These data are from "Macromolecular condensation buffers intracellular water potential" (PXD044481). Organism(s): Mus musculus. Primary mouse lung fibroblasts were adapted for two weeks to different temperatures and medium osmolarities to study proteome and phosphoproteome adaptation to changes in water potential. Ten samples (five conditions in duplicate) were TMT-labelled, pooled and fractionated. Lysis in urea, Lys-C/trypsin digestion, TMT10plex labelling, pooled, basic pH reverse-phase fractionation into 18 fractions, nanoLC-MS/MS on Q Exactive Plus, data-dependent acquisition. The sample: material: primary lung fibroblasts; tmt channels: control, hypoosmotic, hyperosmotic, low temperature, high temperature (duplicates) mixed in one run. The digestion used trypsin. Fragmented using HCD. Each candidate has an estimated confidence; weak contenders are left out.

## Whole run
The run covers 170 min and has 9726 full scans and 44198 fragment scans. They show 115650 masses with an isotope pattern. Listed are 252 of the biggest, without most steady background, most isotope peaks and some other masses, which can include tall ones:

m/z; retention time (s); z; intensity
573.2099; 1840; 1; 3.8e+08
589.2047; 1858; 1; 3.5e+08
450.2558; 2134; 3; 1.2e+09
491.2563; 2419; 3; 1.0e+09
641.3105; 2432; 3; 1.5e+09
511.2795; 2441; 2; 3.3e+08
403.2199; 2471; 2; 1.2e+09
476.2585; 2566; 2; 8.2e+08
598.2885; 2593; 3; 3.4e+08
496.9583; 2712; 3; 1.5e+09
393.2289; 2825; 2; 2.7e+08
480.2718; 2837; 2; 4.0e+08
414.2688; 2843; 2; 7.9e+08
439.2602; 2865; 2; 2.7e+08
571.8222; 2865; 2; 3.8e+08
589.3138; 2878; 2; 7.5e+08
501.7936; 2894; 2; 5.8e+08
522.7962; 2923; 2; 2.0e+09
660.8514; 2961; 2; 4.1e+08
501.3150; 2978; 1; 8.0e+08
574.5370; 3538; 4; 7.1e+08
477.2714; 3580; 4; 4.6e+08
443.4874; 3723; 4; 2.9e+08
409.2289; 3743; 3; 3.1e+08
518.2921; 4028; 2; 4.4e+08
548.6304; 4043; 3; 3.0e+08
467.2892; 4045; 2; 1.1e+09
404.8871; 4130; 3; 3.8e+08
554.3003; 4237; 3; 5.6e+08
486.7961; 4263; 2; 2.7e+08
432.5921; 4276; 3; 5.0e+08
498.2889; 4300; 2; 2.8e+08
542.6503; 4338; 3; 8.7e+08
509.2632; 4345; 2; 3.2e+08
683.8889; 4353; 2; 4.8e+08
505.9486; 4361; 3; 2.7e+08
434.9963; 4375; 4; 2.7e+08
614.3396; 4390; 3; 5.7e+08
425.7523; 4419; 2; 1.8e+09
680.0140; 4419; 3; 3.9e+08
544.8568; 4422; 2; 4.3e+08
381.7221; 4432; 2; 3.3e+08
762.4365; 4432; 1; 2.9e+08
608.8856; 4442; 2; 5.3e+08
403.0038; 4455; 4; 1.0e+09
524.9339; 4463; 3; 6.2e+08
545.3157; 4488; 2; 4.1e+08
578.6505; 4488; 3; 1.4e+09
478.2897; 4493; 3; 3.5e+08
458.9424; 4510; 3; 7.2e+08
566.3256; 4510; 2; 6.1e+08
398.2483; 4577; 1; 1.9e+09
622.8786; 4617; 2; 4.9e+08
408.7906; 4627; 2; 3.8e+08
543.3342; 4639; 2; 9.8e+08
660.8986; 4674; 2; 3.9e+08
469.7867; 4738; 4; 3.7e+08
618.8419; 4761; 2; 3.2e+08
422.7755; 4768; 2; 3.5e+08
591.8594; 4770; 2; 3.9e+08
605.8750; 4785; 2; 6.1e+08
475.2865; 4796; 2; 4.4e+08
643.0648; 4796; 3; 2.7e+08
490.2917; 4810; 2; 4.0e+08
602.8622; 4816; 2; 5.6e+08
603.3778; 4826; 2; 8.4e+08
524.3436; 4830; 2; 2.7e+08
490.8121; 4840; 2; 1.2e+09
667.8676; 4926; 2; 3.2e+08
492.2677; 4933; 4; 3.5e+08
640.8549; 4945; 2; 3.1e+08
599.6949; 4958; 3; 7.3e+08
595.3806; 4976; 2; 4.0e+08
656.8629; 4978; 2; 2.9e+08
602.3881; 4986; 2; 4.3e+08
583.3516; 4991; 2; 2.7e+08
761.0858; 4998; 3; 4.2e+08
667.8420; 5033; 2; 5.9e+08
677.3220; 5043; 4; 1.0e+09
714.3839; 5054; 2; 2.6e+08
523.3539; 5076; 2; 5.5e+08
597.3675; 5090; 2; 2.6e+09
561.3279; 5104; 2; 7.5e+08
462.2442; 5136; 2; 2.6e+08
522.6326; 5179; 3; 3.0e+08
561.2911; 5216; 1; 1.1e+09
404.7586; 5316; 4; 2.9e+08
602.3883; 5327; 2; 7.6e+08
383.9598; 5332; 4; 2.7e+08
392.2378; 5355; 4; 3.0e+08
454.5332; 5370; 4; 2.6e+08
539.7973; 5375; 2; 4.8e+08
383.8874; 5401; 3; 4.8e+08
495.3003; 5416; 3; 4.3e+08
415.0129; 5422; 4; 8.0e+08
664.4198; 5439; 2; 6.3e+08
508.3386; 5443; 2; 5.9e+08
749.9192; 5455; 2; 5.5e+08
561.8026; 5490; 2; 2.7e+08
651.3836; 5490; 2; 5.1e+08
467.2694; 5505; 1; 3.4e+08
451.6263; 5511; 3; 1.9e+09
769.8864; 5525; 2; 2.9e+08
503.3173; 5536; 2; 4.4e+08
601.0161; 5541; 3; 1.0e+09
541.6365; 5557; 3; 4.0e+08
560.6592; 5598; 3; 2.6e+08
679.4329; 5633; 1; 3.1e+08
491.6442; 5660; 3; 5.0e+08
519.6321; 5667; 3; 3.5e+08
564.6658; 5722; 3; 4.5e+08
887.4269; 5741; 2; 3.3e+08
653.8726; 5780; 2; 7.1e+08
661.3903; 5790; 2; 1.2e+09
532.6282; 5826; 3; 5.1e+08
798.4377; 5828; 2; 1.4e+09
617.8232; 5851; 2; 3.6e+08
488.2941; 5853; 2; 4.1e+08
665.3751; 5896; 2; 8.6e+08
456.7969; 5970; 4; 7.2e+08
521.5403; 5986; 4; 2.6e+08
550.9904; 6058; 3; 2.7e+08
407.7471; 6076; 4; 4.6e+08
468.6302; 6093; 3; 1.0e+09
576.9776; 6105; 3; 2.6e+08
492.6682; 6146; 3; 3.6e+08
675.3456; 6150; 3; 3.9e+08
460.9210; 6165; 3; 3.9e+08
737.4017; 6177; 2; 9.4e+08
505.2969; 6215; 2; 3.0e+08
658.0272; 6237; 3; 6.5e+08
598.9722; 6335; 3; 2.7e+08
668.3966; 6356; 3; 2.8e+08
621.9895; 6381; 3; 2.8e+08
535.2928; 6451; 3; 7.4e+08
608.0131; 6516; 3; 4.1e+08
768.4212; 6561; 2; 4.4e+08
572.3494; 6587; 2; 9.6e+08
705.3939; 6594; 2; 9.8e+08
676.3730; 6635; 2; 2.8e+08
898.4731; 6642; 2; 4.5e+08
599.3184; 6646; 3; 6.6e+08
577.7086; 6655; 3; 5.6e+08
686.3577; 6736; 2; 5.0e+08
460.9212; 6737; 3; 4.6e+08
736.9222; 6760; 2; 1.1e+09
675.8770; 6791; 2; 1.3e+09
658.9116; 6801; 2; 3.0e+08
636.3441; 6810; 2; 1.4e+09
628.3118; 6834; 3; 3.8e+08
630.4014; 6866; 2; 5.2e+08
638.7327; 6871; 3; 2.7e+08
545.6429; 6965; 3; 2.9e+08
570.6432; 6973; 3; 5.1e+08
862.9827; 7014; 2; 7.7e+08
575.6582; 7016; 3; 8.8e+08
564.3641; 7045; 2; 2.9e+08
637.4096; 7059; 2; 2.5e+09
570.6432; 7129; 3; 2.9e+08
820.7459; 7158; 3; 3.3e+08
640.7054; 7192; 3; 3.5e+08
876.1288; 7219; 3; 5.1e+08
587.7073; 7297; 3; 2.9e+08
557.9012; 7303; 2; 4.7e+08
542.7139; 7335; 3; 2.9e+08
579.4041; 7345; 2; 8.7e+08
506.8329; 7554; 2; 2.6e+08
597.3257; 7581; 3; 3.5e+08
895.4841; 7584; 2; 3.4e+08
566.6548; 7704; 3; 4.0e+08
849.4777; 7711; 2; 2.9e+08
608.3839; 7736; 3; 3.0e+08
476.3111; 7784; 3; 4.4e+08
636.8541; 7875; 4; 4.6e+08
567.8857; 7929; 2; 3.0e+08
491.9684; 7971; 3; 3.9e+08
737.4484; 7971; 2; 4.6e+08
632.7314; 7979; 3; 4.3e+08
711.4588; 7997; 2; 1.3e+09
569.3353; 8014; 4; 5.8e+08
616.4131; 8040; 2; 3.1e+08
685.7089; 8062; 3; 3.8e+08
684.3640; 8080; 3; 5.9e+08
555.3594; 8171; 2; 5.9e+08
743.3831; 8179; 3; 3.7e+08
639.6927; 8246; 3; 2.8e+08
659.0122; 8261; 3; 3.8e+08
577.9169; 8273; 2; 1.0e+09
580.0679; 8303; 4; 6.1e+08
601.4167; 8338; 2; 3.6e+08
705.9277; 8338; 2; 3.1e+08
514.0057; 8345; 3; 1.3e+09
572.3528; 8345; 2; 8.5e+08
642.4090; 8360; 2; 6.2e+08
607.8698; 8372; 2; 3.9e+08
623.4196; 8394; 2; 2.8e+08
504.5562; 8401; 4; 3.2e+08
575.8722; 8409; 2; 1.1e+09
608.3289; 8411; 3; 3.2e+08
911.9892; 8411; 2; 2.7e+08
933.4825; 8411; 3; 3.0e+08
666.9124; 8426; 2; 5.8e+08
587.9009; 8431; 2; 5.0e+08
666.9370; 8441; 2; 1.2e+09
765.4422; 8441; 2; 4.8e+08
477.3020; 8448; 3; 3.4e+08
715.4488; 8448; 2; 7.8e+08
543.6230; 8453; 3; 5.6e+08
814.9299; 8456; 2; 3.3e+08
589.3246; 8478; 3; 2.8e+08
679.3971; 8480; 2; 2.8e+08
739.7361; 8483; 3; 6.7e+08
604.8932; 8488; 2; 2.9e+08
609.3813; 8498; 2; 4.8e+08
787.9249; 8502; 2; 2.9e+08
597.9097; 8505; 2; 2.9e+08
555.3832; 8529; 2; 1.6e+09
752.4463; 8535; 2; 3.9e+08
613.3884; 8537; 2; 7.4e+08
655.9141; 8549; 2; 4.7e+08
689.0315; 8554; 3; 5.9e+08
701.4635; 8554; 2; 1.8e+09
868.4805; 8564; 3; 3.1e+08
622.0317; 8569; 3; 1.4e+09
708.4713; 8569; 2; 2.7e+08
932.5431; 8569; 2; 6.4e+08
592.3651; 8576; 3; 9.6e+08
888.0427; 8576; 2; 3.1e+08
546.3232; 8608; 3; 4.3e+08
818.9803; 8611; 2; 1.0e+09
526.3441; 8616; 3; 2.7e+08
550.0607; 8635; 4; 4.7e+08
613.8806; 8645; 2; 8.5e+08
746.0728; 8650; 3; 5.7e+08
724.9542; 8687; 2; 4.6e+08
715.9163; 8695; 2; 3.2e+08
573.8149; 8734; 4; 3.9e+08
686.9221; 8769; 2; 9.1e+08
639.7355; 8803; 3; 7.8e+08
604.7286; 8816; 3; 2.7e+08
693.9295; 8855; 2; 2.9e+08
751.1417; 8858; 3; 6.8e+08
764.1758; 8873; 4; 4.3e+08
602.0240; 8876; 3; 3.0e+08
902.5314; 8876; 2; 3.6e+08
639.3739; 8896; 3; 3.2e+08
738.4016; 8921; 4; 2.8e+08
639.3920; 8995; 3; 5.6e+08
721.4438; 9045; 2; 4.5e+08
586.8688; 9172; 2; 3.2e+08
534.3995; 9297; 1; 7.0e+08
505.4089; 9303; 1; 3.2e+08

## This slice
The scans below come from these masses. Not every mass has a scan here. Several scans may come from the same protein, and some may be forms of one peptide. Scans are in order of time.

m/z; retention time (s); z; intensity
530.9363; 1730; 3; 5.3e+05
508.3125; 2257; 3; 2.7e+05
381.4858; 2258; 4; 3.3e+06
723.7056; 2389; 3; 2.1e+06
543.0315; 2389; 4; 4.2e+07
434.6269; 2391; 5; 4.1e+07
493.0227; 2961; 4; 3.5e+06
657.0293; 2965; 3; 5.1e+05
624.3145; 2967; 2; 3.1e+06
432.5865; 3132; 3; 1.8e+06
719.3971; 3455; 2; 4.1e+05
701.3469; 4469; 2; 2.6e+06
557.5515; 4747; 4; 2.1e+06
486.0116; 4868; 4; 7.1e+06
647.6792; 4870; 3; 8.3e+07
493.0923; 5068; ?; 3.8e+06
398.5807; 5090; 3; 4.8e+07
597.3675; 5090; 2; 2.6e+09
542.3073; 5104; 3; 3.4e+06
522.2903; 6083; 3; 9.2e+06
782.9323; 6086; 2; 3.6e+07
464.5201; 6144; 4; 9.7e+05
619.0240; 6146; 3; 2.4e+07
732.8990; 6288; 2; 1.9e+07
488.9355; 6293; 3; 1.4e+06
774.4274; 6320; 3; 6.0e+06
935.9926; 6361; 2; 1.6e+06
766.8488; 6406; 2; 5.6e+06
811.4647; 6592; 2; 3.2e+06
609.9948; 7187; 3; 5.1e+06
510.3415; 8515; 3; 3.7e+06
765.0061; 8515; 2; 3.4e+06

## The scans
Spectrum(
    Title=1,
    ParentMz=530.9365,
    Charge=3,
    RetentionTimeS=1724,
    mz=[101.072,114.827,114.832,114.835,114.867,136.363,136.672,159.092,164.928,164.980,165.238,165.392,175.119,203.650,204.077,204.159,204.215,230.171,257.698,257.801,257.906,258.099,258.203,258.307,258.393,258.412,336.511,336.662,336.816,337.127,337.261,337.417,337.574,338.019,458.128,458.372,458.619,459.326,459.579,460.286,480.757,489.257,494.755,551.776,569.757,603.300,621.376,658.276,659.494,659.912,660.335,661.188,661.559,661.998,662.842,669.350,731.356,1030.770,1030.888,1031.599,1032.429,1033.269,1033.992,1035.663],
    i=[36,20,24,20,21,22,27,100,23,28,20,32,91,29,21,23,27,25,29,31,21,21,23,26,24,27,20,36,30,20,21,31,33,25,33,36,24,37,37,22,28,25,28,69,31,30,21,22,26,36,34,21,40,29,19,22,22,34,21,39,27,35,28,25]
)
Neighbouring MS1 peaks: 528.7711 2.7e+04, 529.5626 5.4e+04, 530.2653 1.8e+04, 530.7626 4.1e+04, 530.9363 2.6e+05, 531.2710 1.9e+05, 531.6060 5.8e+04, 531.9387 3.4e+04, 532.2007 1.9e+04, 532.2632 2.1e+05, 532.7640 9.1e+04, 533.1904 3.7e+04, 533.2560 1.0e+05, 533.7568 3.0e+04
Proposed peptide: [TMT6plex]-REGNSSQNWQR
P(correct): 0.90
Source protein: Glucocorticoid receptor (Nr3c1, P06537)
Interpreted peaks: 175.12: y1; 489.26: y3; 603.30: y4; 731.36: y5; 494.76: b7++; 551.78: b8++; 669.35: b4-NH3; 101.07: imm(Q); 159.09: imm(W); 230.17: cleaved tag

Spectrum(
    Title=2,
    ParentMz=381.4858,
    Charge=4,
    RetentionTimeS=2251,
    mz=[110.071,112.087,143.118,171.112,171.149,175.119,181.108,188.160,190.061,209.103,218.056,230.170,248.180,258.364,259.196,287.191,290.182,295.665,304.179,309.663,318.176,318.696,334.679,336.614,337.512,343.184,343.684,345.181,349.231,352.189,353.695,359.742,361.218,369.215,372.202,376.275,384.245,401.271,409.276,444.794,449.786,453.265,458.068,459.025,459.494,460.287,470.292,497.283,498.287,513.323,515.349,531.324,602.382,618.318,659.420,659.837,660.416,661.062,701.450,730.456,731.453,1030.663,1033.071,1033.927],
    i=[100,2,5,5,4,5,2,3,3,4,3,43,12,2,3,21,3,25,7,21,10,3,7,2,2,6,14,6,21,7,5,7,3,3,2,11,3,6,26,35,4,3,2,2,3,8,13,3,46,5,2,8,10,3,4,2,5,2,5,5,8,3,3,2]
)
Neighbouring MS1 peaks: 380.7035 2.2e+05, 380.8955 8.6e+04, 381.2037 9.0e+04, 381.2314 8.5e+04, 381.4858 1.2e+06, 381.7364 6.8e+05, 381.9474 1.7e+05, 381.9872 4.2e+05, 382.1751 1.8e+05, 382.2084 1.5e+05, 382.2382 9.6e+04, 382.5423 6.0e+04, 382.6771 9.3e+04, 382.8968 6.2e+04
Proposed peptide: [TMT6plex]-GPNHAVVSRK[TMT6plex]
P(correct): 0.99
Source protein: Serotransferrin (TF, Q29443, Bos taurus), a common contaminant
Interpreted peaks: 376.28: y1; 359.74: y4++; 409.28: y5++; 444.79: y6++; 513.32: y7++; 287.19: b1; 384.25: b2; 498.29: b3; 318.18: b4++; 353.70: b5++; 515.35: y2-NH3; 602.38: y3-NH3; 701.45: y4-NH3; 618.32: b4-NH3; 309.66: b4-NH3++; 345.18: b5-NH3++; 259.20: a1; 470.29: a3; 143.12: internal AV-CO; 171.11: internal AV; 181.11: internal HA-CO; 209.10: internal HA; 110.07: imm(H); 112.09: imm(R-NH3); 230.17: cleaved tag

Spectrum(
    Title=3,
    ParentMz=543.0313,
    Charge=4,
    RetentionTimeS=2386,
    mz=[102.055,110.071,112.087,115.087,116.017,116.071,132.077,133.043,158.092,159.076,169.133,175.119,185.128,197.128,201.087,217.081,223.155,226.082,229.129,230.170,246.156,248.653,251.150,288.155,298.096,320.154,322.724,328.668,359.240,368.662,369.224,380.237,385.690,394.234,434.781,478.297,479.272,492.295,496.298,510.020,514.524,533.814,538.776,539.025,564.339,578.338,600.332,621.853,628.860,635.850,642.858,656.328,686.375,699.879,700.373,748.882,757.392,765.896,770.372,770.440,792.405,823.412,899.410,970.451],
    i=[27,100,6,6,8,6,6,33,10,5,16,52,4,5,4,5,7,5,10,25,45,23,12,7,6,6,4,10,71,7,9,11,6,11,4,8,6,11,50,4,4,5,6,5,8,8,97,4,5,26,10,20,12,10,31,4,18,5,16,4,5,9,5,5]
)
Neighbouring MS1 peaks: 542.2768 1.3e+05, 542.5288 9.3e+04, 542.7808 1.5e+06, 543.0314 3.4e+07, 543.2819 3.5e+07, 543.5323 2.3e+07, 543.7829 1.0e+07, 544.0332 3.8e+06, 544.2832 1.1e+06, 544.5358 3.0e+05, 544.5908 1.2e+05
Proposed peptide: DGTRK[TMT6plex]PVTDAENC[Carbamidomethyl]HLAR
P(correct): 0.99
Source protein: Serotransferrin (TF, Q29443, Bos taurus), a common contaminant
Interpreted peaks: 175.12: y1; 246.16: y2; 359.24: y3; 496.30: y4; 248.65: y4++; 656.33: y5; 328.67: y5++; 770.37: y6; 385.69: y6++; 899.41: y7; 970.45: y8; 394.23: b5++; 492.30: b7++; 600.33: b9++; 635.85: b10++; 700.37: b11++; 757.39: b12++; 158.09: y1-NH3; 229.13: y2-NH3; 479.27: y4-NH3; 320.15: y5-NH3++; 770.44: b5-NH3; 533.81: b8-H2O++; 748.88: b12-NH3++; 538.78: precursor-NH3++++; 159.08: internal GT; 169.13: internal PV-CO; 185.13: internal LA; 197.13: internal PV; 201.09: internal AE; 217.08: internal TD; 223.16: internal HL-CO; 251.15: internal HL; 298.10: internal C[Carbamidomethyl]H; 102.06: imm(E); 110.07: imm(H); 112.09: imm(R-NH3); 133.04: imm(C(cam)); 230.17: cleaved tag; 539.03: precursor-NH3++++ isotope

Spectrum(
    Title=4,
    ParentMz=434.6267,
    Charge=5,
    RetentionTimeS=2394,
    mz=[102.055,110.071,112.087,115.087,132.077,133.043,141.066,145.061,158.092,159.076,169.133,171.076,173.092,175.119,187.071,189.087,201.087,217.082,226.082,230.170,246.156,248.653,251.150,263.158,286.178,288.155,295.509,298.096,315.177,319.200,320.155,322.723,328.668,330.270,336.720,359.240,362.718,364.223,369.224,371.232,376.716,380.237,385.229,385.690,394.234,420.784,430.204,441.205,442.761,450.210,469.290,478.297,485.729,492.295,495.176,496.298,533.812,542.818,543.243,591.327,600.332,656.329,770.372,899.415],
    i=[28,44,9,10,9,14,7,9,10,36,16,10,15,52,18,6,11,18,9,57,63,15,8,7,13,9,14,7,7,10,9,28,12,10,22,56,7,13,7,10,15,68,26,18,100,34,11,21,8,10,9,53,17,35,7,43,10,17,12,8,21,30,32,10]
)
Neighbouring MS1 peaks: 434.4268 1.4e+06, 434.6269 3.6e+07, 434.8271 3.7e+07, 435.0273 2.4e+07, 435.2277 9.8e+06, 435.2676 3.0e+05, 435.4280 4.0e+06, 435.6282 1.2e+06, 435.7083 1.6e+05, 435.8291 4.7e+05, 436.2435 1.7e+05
Same neutral mass as scan 3, in a different charge state and at about the same time. The peaks in common include scan 3's y3, y4, y4++, y5, y5++, y6, y6++ and y7.
Proposed peptide: DGTRK[TMT6plex]PVTDAENC[Carbamidomethyl]HLAR
P(correct): 0.99
Source protein: Serotransferrin (TF, Q29443, Bos taurus), a common contaminant
Interpreted peaks: 175.12: y1; 246.16: y2; 359.24: y3; 496.30: y4; 248.65: y4++; 656.33: y5; 328.67: y5++; 770.37: y6; 385.69: y6++; 899.42: y7; 450.21: y7++; 485.73: y8++; 543.24: y9++; 430.20: b4; 394.23: b5++; 263.16: b5+++; 442.76: b6++; 295.51: b6+++; 492.30: b7++; 542.82: b8++; 600.33: b9++; 158.09: y1-NH3; 320.16: y5-NH3++; 441.21: y7-H2O++; 385.23: b5-H2O++; 533.81: b8-H2O++; 591.33: b9-H2O++; 145.06: a2; 141.07: internal GT-H2O; 159.08: internal GT; 173.09: internal AE-CO; 187.07: internal DA; 189.09: internal TD-CO; 201.09: internal AE; 217.08: internal TD; 251.15: internal HL; 298.10: internal C[Carbamidomethyl]H; 315.18: internal GTR; 102.06: imm(E); 110.07: imm(H); 112.09: imm(R-NH3); 133.04: imm(C(cam)); 230.17: cleaved tag

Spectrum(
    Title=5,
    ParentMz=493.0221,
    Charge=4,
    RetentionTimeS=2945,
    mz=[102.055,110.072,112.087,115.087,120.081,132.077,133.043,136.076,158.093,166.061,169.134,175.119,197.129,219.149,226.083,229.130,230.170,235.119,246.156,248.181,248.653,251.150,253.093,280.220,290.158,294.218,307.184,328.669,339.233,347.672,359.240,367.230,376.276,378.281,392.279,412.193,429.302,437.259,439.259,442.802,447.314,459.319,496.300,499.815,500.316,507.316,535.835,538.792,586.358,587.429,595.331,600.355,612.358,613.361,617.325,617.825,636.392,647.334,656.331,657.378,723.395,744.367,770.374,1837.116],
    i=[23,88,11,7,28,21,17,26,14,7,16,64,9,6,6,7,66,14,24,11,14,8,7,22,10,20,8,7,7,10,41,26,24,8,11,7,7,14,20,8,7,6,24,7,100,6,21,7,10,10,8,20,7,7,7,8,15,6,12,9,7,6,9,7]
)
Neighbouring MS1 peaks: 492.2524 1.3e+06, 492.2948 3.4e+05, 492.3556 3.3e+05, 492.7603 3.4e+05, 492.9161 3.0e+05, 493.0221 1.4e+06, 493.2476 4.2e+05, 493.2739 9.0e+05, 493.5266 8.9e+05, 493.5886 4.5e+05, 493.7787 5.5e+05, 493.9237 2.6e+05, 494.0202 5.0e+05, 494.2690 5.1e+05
Compared with scan 3, the neutral mass is about 200.04 Da lighter. Shared peaks include scan 3's y1, y2, y3, y4, y4++, y5, y5++ and y6. Shifted by that mass, divided by the ion's charge: that scan's b5++ to 294.22 (b1++ here), b7++ to 392.28 (b3++ here), b9++ to 500.32 (b5++ here), b10++ to 535.84 (b6++ here), b11++ to 600.36 (b7++ here).
Proposed peptide: [TMT6plex]-K[TMT6plex]PVTDAENC[Carbamidomethyl]HLAR
P(correct): 0.99
Source protein: Serotransferrin (TF, Q29443, Bos taurus), a common contaminant
Interpreted peaks: 175.12: y1; 246.16: y2; 359.24: y3; 496.30: y4; 248.65: y4++; 656.33: y5; 328.67: y5++; 770.37: y6; 587.43: b1; 294.22: b1++; 392.28: b3++; 442.80: b4++; 500.32: b5++; 535.84: b6++; 600.36: b7++; 657.38: b8++; 158.09: y1-NH3; 229.13: y2-NH3; 169.13: internal PV-CO; 197.13: internal PV; 251.15: internal HL; 102.06: imm(E); 110.07: imm(H); 112.09: imm(R-NH3); 133.04: imm(C(cam)); 230.17: cleaved tag

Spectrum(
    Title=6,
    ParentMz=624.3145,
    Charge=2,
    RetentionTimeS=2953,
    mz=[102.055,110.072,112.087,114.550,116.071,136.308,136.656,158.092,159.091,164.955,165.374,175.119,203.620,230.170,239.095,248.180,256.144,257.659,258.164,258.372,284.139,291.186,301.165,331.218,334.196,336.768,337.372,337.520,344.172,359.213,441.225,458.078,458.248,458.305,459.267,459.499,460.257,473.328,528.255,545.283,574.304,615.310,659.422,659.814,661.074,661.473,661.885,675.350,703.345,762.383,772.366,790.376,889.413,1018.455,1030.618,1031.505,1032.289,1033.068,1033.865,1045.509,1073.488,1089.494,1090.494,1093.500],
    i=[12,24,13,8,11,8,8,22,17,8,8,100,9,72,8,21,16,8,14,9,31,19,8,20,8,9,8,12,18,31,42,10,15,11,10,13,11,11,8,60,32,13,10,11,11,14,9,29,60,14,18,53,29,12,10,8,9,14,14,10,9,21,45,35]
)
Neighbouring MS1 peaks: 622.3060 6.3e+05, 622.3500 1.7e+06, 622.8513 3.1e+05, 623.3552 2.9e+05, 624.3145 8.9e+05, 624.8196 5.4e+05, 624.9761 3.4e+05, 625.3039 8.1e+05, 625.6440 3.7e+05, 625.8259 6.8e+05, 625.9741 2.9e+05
Proposed peptide: [TMT6plex]-ETNESPWR
P(correct): 0.99
Source protein: Glucocorticoid receptor (Nr3c1, P06537)
Interpreted peaks: 175.12: y1; 458.25: y3; 545.28: y4; 889.41: y7; 359.21: b1; 460.26: b2; 574.30: b3; 703.35: b4; 790.38: b5; 158.09: y1-NH3; 344.17: y2-NH3; 441.23: y3-NH3; 528.26: y4-NH3; 772.37: b5-H2O; 331.22: a1; 675.35: a4; 762.38: a5; 615.31: precursor-H2O++; 256.14: internal PW-CO; 284.14: internal PW; 102.06: imm(E); 112.09: imm(R-NH3); 159.09: imm(W); 230.17: cleaved tag

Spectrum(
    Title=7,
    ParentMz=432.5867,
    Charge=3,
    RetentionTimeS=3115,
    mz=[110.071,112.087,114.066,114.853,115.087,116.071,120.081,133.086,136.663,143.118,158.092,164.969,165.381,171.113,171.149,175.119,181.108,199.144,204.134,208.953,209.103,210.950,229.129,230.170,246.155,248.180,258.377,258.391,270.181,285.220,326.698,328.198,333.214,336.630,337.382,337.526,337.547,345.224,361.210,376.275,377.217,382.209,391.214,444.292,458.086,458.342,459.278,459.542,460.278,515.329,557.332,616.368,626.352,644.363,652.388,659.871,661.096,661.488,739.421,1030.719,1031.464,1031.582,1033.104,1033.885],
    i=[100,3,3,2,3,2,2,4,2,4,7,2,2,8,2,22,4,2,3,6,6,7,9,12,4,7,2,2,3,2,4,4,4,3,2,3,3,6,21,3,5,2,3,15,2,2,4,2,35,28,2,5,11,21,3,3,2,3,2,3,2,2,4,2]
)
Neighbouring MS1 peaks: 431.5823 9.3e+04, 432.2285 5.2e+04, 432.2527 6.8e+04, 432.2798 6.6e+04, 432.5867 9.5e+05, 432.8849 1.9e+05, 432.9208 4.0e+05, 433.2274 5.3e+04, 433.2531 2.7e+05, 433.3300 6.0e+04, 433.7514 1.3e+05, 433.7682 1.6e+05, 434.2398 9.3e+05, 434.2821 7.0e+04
Proposed peptide: [TMT6plex]-MVPSHAVVAR
P(correct): 0.99
Source protein: Serotransferrin (TF, Q29443, Bos taurus), a common contaminant
Interpreted peaks: 175.12: y1; 246.16: y2; 345.22: y3; 444.29: y4; 515.33: y5; 652.39: y6; 326.70: y6++; 739.42: y7; 361.21: b1; 460.28: b2; 557.33: b3; 644.36: b4; 391.21: b5++; 158.09: y1-NH3; 229.13: y2-NH3; 328.20: y3-NH3; 626.35: b4-H2O; 382.21: b5-H2O++; 333.21: a1; 616.37: a4; 143.12: internal AV-CO; 171.11: internal AV; 171.15: internal VV-CO; 181.11: internal HA-CO; 199.14: internal VV; 209.10: internal HA; 270.18: internal AVV; 110.07: imm(H); 112.09: imm(R-NH3); 230.17: cleaved tag

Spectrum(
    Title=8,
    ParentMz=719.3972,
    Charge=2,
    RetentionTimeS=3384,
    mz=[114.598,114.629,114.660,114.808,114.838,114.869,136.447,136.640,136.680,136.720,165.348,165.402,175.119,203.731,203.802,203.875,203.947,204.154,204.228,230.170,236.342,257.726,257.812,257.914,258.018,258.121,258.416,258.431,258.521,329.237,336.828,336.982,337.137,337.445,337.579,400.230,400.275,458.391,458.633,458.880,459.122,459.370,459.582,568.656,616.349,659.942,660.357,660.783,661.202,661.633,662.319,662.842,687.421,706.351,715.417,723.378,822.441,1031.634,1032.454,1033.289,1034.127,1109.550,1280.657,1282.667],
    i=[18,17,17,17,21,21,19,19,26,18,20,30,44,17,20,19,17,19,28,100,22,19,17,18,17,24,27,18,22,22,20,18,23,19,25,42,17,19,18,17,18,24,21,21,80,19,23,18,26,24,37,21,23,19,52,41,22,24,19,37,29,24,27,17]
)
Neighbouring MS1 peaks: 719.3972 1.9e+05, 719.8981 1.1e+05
Proposed peptide: [TMT6plex]-VASEVPPEPQR
P(correct): 0.99
Source protein: Serine/threonine-protein kinase Nek9 (Nek9, Q8K1R7)
Interpreted peaks: 175.12: y1; 400.23: y3; 723.38: y6; 822.44: y7; 1109.55: y10; 329.24: b1; 400.28: b2; 616.35: b4; 715.42: b5; 706.35: y6-NH3; 687.42: a5; 230.17: cleaved tag

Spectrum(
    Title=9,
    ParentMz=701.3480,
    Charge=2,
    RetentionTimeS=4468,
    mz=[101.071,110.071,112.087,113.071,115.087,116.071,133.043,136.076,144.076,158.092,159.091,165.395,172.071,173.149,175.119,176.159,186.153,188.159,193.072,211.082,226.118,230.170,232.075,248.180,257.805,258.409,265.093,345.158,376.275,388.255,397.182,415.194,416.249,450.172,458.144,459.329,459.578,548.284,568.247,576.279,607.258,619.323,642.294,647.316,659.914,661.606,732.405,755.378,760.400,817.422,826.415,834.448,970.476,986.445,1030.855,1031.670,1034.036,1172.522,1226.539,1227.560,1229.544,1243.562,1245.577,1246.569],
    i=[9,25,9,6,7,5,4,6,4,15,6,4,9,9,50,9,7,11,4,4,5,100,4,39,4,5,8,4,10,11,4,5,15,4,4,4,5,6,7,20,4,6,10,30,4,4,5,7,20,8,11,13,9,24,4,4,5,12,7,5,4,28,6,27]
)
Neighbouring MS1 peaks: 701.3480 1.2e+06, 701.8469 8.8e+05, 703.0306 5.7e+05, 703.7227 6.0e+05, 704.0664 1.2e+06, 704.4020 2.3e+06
Proposed peptide: [TMT6plex]-WC[Carbamidomethyl]AIGH[Oxidation]QER
P(correct): 0.90
Source protein: Serotransferrin (TF, Q29443, Bos taurus), a common contaminant
Interpreted peaks: 175.12: y1; 642.29: y5; 755.38: y6; 826.42: y7; 986.45: y8; 416.25: b1; 576.28: b2; 647.32: b3; 760.40: b4; 817.42: b5; 970.48: b6; 158.09: y1-NH3; 415.19: y3-NH3; 568.25: y4-NH3; 388.26: a1; 548.28: a2; 619.32: a3; 732.41: a4; 211.08: internal GH[Oxidation]; 232.08: internal C[Carbamidomethyl]A; 345.16: internal C[Carbamidomethyl]AI; 101.07: imm(Q); 110.07: imm(H); 112.09: imm(R-NH3); 133.04: imm(C(cam)); 159.09: imm(W); 230.17: cleaved tag

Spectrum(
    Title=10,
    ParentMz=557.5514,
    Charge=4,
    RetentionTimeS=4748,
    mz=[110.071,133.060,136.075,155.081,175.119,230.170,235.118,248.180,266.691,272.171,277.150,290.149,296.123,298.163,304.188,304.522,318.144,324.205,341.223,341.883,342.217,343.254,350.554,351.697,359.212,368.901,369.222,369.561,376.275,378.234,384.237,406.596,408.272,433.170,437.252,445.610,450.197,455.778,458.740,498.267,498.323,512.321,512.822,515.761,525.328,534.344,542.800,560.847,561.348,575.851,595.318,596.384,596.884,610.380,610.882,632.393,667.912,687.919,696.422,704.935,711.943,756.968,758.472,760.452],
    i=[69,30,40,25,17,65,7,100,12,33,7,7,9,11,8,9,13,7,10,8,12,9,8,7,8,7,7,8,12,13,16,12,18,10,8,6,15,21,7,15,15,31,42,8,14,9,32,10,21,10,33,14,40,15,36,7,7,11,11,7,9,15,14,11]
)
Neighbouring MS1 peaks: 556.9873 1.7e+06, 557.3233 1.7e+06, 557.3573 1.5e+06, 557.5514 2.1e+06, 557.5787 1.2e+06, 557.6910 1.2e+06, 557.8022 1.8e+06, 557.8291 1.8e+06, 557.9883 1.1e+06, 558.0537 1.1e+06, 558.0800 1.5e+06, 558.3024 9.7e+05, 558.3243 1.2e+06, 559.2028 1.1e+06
Proposed peptide: [TMT6plex]-HSTVFDNLPNPEDRK[TMT6plex]
P(correct): 0.90
Source protein: Serotransferrin (TF, Q29443, Bos taurus), a common contaminant
Interpreted peaks: 376.28: y1; 266.69: y2++; 324.21: y3++; 437.25: y5++; 542.80: y7++; 458.74: b6++; 515.76: b7++; 110.07: imm(H); 230.17: cleaved tag

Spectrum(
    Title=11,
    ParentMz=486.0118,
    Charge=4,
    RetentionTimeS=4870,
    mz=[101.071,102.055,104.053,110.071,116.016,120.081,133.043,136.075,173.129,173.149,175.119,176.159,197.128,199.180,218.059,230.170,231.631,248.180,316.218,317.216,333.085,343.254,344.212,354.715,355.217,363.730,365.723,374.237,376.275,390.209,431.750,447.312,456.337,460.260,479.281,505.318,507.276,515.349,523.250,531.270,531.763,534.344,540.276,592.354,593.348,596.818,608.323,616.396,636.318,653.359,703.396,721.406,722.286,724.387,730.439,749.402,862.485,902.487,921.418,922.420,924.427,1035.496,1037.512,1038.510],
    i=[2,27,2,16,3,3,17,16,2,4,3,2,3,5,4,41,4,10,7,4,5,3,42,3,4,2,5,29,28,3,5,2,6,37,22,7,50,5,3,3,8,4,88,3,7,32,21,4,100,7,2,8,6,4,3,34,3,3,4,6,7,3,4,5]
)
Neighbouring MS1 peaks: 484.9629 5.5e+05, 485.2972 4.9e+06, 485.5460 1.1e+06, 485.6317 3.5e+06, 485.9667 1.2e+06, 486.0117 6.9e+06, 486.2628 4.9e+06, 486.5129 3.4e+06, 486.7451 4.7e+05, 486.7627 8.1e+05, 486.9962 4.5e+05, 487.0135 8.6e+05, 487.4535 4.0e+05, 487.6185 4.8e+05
Proposed peptide: [TMT6plex]-NYELLC[Carbamidomethyl]GDNTRK[TMT6plex]
P(correct): 0.99
Source protein: Serotransferrin (TF, Q29443, Bos taurus), a common contaminant
Interpreted peaks: 376.28: y1; 317.22: y3++; 374.24: y4++; 431.75: y5++; 460.26: y6++; 540.28: y7++; 596.82: y8++; 653.36: y9++; 344.21: b1; 507.28: b2; 636.32: b3; 749.40: b4; 862.49: b5; 515.35: y2-NH3; 616.40: y3-NH3; 730.44: y4-NH3; 365.72: y4-NH3++; 902.49: y6-NH3; 531.27: y7-H2O++; 531.76: y7-NH3++; 316.22: a1; 479.28: a2; 608.32: a3; 721.41: a4; 218.06: internal C[Carbamidomethyl]G; 333.09: internal C[Carbamidomethyl]GD; 102.06: imm(E); 133.04: imm(C(cam)); 136.08: imm(Y); 230.17: cleaved tag

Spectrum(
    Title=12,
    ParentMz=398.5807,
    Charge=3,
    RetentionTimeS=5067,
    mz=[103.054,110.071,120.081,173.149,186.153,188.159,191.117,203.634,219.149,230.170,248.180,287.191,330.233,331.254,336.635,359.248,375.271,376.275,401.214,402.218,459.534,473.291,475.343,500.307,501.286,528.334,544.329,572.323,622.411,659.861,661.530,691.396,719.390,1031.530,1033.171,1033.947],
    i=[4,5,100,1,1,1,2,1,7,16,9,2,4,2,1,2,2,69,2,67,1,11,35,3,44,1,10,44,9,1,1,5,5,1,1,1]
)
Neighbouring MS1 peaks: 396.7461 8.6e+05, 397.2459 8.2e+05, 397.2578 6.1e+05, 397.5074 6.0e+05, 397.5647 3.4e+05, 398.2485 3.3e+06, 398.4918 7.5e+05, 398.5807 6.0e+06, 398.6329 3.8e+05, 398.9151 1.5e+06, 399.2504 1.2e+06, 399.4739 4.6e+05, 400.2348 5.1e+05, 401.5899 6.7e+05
Proposed peptide: [TMT6plex]-GDVAFVK[TMT6plex]
P(correct): 0.99
Source protein: Serotransferrin (TF, Q29443, Bos taurus) (or a close relative), a common contaminant
Interpreted peaks: 376.28: y1; 475.34: y2; 622.41: y3; 287.19: b1; 402.22: b2; 501.29: b3; 572.32: b4; 719.39: b5; 359.25: y1-NH3; 473.29: a3; 544.33: a4; 691.40: a5; 120.08: imm(F); 230.17: cleaved tag

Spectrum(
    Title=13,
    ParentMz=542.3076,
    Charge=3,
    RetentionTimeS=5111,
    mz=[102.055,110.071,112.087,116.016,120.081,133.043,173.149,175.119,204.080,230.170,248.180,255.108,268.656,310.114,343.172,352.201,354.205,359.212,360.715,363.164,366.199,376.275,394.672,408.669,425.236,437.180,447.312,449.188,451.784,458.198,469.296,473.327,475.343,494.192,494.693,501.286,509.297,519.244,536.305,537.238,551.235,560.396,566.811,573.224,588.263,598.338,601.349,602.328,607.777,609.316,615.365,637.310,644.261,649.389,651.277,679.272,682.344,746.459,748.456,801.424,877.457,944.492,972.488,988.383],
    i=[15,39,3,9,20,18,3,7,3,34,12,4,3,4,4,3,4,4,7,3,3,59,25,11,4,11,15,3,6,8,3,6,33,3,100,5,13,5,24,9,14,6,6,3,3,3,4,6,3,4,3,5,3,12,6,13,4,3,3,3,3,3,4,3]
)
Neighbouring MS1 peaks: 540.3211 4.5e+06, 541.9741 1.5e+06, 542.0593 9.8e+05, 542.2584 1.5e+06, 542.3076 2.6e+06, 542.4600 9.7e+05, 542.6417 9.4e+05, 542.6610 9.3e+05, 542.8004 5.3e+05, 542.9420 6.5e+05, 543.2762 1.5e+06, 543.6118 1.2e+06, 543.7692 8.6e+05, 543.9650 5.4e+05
Proposed peptide: K[TMT6plex]ENFEVLC[Carbamidomethyl]K[TMT6plex]
P(correct): 0.65
Alternatives: [TMT6plex]-KENFEVLC[Carbamidomethyl]K[TMT6plex], probability 0.05
Source protein: Serotransferrin (TF, Q29443, Bos taurus), a common contaminant, if the peptide is right
Interpreted peaks under the best match: 376.28: y1; 536.31: y2; 268.66: y2++; 649.39: y3; 748.46: y4; 601.35: b3; 877.46: b5; 469.30: b2-H2O; 366.20: b4-NH3++; 102.06: imm(E); 120.08: imm(F); 133.04: imm(C(cam)); 230.17: cleaved tag

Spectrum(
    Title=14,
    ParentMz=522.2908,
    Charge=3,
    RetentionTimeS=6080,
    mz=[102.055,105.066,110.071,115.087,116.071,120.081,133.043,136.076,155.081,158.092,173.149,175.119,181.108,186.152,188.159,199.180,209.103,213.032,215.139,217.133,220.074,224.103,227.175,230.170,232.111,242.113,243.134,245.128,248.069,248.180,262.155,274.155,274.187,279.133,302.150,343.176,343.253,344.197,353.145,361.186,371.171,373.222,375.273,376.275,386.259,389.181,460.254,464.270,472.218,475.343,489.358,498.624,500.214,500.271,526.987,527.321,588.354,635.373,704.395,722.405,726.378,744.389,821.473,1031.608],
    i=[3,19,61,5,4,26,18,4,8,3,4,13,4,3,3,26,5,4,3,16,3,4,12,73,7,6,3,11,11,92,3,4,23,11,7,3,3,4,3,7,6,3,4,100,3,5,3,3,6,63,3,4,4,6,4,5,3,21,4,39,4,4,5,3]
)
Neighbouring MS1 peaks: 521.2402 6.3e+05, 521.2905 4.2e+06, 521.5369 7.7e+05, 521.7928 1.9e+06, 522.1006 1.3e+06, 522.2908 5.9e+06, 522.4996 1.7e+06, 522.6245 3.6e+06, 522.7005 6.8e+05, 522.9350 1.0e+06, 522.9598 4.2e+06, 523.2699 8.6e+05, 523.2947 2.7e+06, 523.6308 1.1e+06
Proposed peptide: ILESGPFVSC[Carbamidomethyl]VK[TMT6plex]
P(correct): 0.99
Source protein: Serotransferrin (TF, Q29443, Bos taurus), a common contaminant
Interpreted peaks: 376.28: y1; 475.34: y2; 635.37: y3; 722.41: y4; 821.47: y5; 227.18: b2; 500.27: b5; 744.39: b7; 704.40: y4-H2O; 199.18: a2; 224.10: internal SGP-H2O; 242.11: internal SGP; 302.15: internal GPF; 344.20: internal PFV; 389.18: internal SGPF; 102.06: imm(E); 120.08: imm(F); 133.04: imm(C(cam)); 230.17: cleaved tag

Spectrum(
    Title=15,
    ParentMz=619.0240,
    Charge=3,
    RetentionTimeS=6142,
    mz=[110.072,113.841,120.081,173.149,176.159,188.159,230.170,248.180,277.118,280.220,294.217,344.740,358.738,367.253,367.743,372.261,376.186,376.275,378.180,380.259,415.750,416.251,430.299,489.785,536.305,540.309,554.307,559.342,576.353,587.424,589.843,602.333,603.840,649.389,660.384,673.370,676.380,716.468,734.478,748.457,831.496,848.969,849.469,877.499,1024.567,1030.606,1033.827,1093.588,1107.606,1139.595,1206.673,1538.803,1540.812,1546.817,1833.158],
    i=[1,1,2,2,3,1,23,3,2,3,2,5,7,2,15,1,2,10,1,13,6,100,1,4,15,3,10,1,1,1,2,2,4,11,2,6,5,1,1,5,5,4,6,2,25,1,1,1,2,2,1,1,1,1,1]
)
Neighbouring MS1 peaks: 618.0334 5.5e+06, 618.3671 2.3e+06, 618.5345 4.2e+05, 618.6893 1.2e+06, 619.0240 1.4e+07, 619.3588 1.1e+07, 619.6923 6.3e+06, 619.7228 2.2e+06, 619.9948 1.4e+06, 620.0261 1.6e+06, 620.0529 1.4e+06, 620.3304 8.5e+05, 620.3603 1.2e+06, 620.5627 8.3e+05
Proposed peptide: [TMT6plex]-K[TMT6plex]EN[Deamidated]FEVLC[Carbamidomethyl]K[TMT6plex]
P(correct): 0.99
Source protein: Serotransferrin (TF, Q29443, Bos taurus), a common contaminant
Interpreted peaks: 376.28: y1; 536.31: y2; 649.39: y3; 748.46: y4; 877.50: y5; 1024.57: y6; 1139.60: y7; 587.42: b1; 294.22: b1++; 716.47: b2; 358.74: b2++; 831.50: b3; 416.25: b3++; 489.79: b4++; 1107.61: b5; 554.31: b5++; 1206.67: b6; 603.84: b6++; 660.38: b7++; 277.12: internal FE; 376.19: internal FEV; 120.08: imm(F); 230.17: cleaved tag

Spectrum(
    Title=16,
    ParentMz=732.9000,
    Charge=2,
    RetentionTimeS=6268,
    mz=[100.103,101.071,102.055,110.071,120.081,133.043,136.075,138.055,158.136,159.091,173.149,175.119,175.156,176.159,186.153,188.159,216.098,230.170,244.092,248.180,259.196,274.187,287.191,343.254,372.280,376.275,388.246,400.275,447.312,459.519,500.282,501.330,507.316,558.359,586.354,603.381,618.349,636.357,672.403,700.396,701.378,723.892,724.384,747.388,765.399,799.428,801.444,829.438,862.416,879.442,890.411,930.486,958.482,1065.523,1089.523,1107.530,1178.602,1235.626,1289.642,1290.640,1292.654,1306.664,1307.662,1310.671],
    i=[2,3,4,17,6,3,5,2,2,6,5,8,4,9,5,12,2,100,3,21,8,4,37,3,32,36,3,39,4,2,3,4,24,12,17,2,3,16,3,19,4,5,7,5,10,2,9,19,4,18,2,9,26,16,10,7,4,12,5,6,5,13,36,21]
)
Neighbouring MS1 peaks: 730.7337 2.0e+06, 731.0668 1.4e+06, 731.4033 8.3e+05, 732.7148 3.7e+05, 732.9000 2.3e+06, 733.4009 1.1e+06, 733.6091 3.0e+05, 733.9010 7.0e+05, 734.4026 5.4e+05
Proposed peptide: [TMT6plex]-GLWNEEMK[TMT6plex]
P(correct): 0.99
Source protein: Ribonucleoside-diphosphate reductase large subunit (Rrm1, P07742)
Interpreted peaks: 376.28: y1; 507.32: y2; 636.36: y3; 765.40: y4; 879.44: y5; 1065.52: y6; 1178.60: y7; 287.19: b1; 400.28: b2; 586.35: b3; 700.40: b4; 829.44: b5; 958.48: b6; 1089.52: b7; 618.35: y3-H2O; 747.39: y4-H2O; 862.42: y5-NH3; 259.20: a1; 372.28: a2; 558.36: a3; 672.40: a4; 801.44: a5; 930.49: a6; 723.89: precursor-H2O++; 724.38: precursor-NH3++; 216.10: internal NE-CO; 244.09: internal NE; 102.06: imm(E); 159.09: imm(W); 230.17: cleaved tag

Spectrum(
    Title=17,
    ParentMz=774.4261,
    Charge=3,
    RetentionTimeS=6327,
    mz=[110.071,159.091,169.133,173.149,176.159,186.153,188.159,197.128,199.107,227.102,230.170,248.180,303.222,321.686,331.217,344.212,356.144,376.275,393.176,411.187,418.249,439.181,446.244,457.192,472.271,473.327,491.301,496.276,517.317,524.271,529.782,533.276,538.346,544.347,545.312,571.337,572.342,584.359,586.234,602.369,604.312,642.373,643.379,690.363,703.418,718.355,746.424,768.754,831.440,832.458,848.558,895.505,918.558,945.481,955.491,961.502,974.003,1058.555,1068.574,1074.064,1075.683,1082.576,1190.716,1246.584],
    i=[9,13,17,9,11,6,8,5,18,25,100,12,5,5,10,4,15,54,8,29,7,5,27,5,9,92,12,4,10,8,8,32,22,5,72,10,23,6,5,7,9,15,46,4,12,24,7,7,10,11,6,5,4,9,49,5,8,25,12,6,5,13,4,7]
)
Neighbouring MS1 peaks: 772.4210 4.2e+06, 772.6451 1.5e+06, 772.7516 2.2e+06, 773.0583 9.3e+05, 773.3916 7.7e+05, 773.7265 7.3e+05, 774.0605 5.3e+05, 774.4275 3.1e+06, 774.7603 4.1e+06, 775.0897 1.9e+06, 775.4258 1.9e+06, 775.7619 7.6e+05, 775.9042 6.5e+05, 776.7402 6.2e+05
Proposed peptide: [TMT6plex]-TSDANINWN[Deamidated]NLK[TMT6plex]DK[TMT6plex]
P(correct): 0.99
Source protein: Serotransferrin (TF, Q29443, Bos taurus), a common contaminant
Interpreted peaks: 376.28: y1; 491.30: y2; 848.56: y3; 1075.68: y5; 538.35: y5++; 1190.72: y6; 331.22: b1; 418.25: b2; 533.28: b3; 604.31: b4; 718.36: b5; 831.44: b6; 945.48: b7; 1246.58: b9; 303.22: a1; 690.36: a5; 768.75: precursor-NH3+++; 159.09: imm(W); 230.17: cleaved tag

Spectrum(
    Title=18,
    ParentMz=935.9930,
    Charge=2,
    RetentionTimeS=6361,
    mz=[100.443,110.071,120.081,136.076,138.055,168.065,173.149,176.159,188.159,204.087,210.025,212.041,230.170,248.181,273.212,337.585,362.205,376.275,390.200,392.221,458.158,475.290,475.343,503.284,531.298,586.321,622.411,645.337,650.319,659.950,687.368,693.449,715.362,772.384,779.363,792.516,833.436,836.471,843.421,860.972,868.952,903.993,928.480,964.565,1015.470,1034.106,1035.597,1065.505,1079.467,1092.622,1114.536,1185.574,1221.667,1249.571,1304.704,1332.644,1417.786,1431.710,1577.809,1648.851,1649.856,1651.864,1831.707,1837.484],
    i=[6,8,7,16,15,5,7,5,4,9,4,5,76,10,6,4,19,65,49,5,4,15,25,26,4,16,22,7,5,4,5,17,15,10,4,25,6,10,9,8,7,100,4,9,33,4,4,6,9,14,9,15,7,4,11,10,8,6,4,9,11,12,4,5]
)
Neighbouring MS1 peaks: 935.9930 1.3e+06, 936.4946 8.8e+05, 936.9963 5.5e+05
Compared with scan 12, the neutral mass is about 677.25 Da heavier. Shared peaks include that scan's y1, y2 and y3. Shifted by that mass: that scan's b2 to 1079.47 (b8 here), b4 to 1249.57 (b10 here).
Proposed peptide: [TMT6plex]-C[Carbamidomethyl]LM[Oxidation]EGAGDVAFVK[TMT6plex]
P(correct): 0.99
Source protein: Serotransferrin (TF, Q29443, Bos taurus), a common contaminant
Interpreted peaks: 376.28: y1; 475.34: y2; 622.41: y3; 693.45: y4; 792.52: y5; 964.57: y7; 1035.60: y8; 1092.62: y9; 1221.67: y10; 390.20: b1; 503.28: b2; 650.32: b3; 779.36: b4; 1079.47: b8; 1249.57: b10; 1304.70: y11-CH4SO; 1417.79: y12-CH4SO; 586.32: b3-CH4SO; 715.36: b4-CH4SO; 772.38: b5-CH4SO; 843.42: b6-CH4SO; 1015.47: b8-CH4SO; 1114.54: b9-CH4SO; 1185.57: b10-CH4SO; 1332.64: b11-CH4SO; 1431.71: b12-CH4SO; 362.21: a1; 475.29: a2; 903.99: precursor-CH4SO++; 120.08: imm(F); 230.17: cleaved tag

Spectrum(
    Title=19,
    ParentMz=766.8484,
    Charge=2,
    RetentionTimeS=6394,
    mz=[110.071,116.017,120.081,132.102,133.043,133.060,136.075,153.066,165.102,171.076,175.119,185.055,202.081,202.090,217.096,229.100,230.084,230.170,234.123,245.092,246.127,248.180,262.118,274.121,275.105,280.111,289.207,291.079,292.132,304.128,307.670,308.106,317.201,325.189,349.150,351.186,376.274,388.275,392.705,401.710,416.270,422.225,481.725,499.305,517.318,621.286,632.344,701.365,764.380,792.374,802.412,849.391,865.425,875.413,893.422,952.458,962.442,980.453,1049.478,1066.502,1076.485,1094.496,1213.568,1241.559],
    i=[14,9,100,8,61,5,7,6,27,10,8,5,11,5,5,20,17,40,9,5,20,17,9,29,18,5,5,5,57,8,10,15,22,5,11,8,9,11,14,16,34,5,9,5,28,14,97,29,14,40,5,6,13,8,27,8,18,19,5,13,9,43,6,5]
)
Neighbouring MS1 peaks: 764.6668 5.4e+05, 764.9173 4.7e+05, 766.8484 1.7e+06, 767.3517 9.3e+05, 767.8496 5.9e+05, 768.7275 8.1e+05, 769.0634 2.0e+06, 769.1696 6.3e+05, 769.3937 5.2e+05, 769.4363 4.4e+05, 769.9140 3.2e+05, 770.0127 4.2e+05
Proposed peptide: [TMT6plex]-SVTDC[Carbamidomethyl]TSNFC[Carbamidomethyl]L
P(correct): 0.99
Source protein: Serotransferrin (TF, Q29443, Bos taurus), a common contaminant
Interpreted peaks: 132.10: y1; 292.13: y2; 317.20: b1; 416.27: b2; 517.32: b3; 632.34: b4; 792.37: b5; 893.42: b6; 980.45: b7; 1094.50: b8; 1241.56: b9; 274.12: y2-H2O; 499.31: b3-H2O; 875.41: b6-H2O; 962.44: b7-H2O; 1076.49: b8-H2O; 289.21: a1; 388.28: a2; 764.38: a5; 865.43: a6; 952.46: a7; 1066.50: a8; 1213.57: a9; 202.08: internal SN; 234.12: internal NF-CO; 262.12: internal NF; 280.11: internal FC[Carbamidomethyl]-CO; 308.11: internal FC[Carbamidomethyl]; 349.15: internal SNF; 120.08: imm(F); 133.04: imm(C(cam)); 230.17: cleaved tag

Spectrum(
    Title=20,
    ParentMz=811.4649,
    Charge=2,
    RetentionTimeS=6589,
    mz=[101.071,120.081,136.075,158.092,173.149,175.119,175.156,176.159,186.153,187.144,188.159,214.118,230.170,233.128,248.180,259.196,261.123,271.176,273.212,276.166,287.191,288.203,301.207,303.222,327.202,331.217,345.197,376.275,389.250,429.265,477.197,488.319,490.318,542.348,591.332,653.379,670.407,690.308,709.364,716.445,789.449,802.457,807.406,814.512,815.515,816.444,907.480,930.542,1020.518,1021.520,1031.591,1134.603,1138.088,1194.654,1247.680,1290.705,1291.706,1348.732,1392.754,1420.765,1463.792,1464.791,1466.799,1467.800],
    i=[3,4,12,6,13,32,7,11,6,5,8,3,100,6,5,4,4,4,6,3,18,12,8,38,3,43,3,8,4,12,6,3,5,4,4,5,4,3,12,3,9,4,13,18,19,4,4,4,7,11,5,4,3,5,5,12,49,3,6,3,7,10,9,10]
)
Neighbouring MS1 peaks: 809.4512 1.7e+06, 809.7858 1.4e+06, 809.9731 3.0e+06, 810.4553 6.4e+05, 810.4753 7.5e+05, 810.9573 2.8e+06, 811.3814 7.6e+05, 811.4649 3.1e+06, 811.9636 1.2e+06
Proposed peptide: unidentified

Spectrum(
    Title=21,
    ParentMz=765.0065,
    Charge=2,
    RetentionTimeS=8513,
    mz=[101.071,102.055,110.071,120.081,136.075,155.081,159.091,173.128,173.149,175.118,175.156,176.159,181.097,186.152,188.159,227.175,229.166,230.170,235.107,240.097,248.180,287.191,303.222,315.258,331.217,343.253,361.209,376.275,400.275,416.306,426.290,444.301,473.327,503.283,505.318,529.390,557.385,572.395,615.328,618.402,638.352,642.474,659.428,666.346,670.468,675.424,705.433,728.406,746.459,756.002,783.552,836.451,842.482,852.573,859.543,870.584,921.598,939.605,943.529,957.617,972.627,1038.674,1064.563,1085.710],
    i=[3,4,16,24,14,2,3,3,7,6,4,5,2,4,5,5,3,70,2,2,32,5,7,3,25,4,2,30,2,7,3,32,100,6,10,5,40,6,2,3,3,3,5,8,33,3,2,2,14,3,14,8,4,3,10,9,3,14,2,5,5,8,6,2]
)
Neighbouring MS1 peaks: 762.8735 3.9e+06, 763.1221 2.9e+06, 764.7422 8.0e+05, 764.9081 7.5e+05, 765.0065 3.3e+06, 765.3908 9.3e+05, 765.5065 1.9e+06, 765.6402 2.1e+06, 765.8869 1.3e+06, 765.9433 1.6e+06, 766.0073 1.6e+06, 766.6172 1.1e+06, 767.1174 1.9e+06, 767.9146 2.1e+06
Proposed peptide: [TMT6plex]-TLLLLSSVPK[TMT6plex]
P(correct): 0.99
Source protein: Glucocorticoid receptor (Nr3c1, P06537)
Interpreted peaks: 376.28: y1; 473.33: y2; 572.40: y3; 659.43: y4; 746.46: y5; 859.54: y6; 972.63: y7; 1085.71: y8; 331.22: b1; 444.30: b2; 557.39: b3; 670.47: b4; 783.55: b5; 870.58: b6; 957.62: b7; 426.29: b2-H2O; 852.57: b6-H2O; 939.61: b7-H2O; 1038.67: b8-H2O; 303.22: a1; 416.31: a2; 529.39: a3; 642.47: a4; 756.00: precursor-H2O++; 227.18: internal LL; 230.17: cleaved tag

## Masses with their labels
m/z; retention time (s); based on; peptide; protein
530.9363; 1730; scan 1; [TMT6plex]-REGNSSQNWQR; Nr3c1
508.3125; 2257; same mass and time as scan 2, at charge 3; [TMT6plex]-GPNHAVVSRK[TMT6plex]; TF of Bos taurus, a contaminant
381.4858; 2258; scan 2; [TMT6plex]-GPNHAVVSRK[TMT6plex]; TF of Bos taurus, a contaminant
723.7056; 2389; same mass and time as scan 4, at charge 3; DGTRK[TMT6plex]PVTDAENC[Carbamidomethyl]HLAR; TF of Bos taurus, a contaminant
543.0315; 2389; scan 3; DGTRK[TMT6plex]PVTDAENC[Carbamidomethyl]HLAR; TF of Bos taurus, a contaminant
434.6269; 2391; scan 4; DGTRK[TMT6plex]PVTDAENC[Carbamidomethyl]HLAR; TF of Bos taurus, a contaminant
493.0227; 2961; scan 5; [TMT6plex]-K[TMT6plex]PVTDAENC[Carbamidomethyl]HLAR; TF of Bos taurus, a contaminant
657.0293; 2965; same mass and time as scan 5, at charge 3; [TMT6plex]-K[TMT6plex]PVTDAENC[Carbamidomethyl]HLAR; TF of Bos taurus, a contaminant
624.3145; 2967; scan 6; [TMT6plex]-ETNESPWR; Nr3c1
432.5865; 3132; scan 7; [TMT6plex]-MVPSHAVVAR; TF of Bos taurus, a contaminant
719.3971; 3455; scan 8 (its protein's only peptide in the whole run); [TMT6plex]-VASEVPPEPQR; Nek9 (rests on one peptide)
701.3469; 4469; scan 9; [TMT6plex]-WC[Carbamidomethyl]AIGH[Oxidation]QER; TF of Bos taurus, a contaminant
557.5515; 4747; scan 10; [TMT6plex]-HSTVFDNLPNPEDRK[TMT6plex]; TF of Bos taurus, a contaminant
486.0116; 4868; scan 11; [TMT6plex]-NYELLC[Carbamidomethyl]GDNTRK[TMT6plex]; TF of Bos taurus, a contaminant
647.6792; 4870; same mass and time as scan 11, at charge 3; [TMT6plex]-NYELLC[Carbamidomethyl]GDNTRK[TMT6plex]; TF of Bos taurus, a contaminant
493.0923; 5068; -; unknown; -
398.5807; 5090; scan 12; [TMT6plex]-GDVAFVK[TMT6plex]; TF of Bos taurus (or a close relative), a contaminant
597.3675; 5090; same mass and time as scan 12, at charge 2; [TMT6plex]-GDVAFVK[TMT6plex]; TF of Bos taurus (or a close relative), a contaminant
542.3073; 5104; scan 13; K[TMT6plex]ENFEVLC[Carbamidomethyl]K[TMT6plex] (uncertain); TF of Bos taurus, a contaminant, if the peptide is right
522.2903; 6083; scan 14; ILESGPFVSC[Carbamidomethyl]VK[TMT6plex]; TF of Bos taurus, a contaminant
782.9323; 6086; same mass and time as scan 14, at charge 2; ILESGPFVSC[Carbamidomethyl]VK[TMT6plex]; TF of Bos taurus, a contaminant
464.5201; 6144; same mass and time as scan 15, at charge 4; [TMT6plex]-K[TMT6plex]EN[Deamidated]FEVLC[Carbamidomethyl]K[TMT6plex]; TF of Bos taurus, a contaminant
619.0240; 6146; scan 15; [TMT6plex]-K[TMT6plex]EN[Deamidated]FEVLC[Carbamidomethyl]K[TMT6plex]; TF of Bos taurus, a contaminant
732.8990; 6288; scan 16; [TMT6plex]-GLWNEEMK[TMT6plex]; Rrm1
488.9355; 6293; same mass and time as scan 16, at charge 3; [TMT6plex]-GLWNEEMK[TMT6plex]; Rrm1
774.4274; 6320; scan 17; [TMT6plex]-TSDANINWN[Deamidated]NLK[TMT6plex]DK[TMT6plex]; TF of Bos taurus, a contaminant
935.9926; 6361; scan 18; [TMT6plex]-C[Carbamidomethyl]LM[Oxidation]EGAGDVAFVK[TMT6plex]; TF of Bos taurus, a contaminant
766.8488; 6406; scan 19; [TMT6plex]-SVTDC[Carbamidomethyl]TSNFC[Carbamidomethyl]L; TF of Bos taurus, a contaminant
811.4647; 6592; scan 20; unknown; -
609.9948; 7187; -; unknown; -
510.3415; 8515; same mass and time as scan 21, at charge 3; [TMT6plex]-TLLLLSSVPK[TMT6plex]; Nr3c1
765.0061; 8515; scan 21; [TMT6plex]-TLLLLSSVPK[TMT6plex]; Nr3c1

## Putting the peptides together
- Scans 1, 6 and 21: 3 peptides of Glucocorticoid receptor (Nr3c1, P06537). These scans cover residues 225-232, 683-692 and 719-729 of its 792 residues.
- Scans 2, 3, 4, 5, 7, 9, 10, 11, 12, 14, 15, 17, 18 and 19: 13 peptides of Serotransferrin (TF, Q29443, Bos taurus), a common contaminant. These scans cover residues 48-59, 217-256, 268-277, 366-374, 457-470, 582-617 and 637-647 of its 704 residues. 1 of the peptides could also come from a close relative. Scan 13 may belong here too.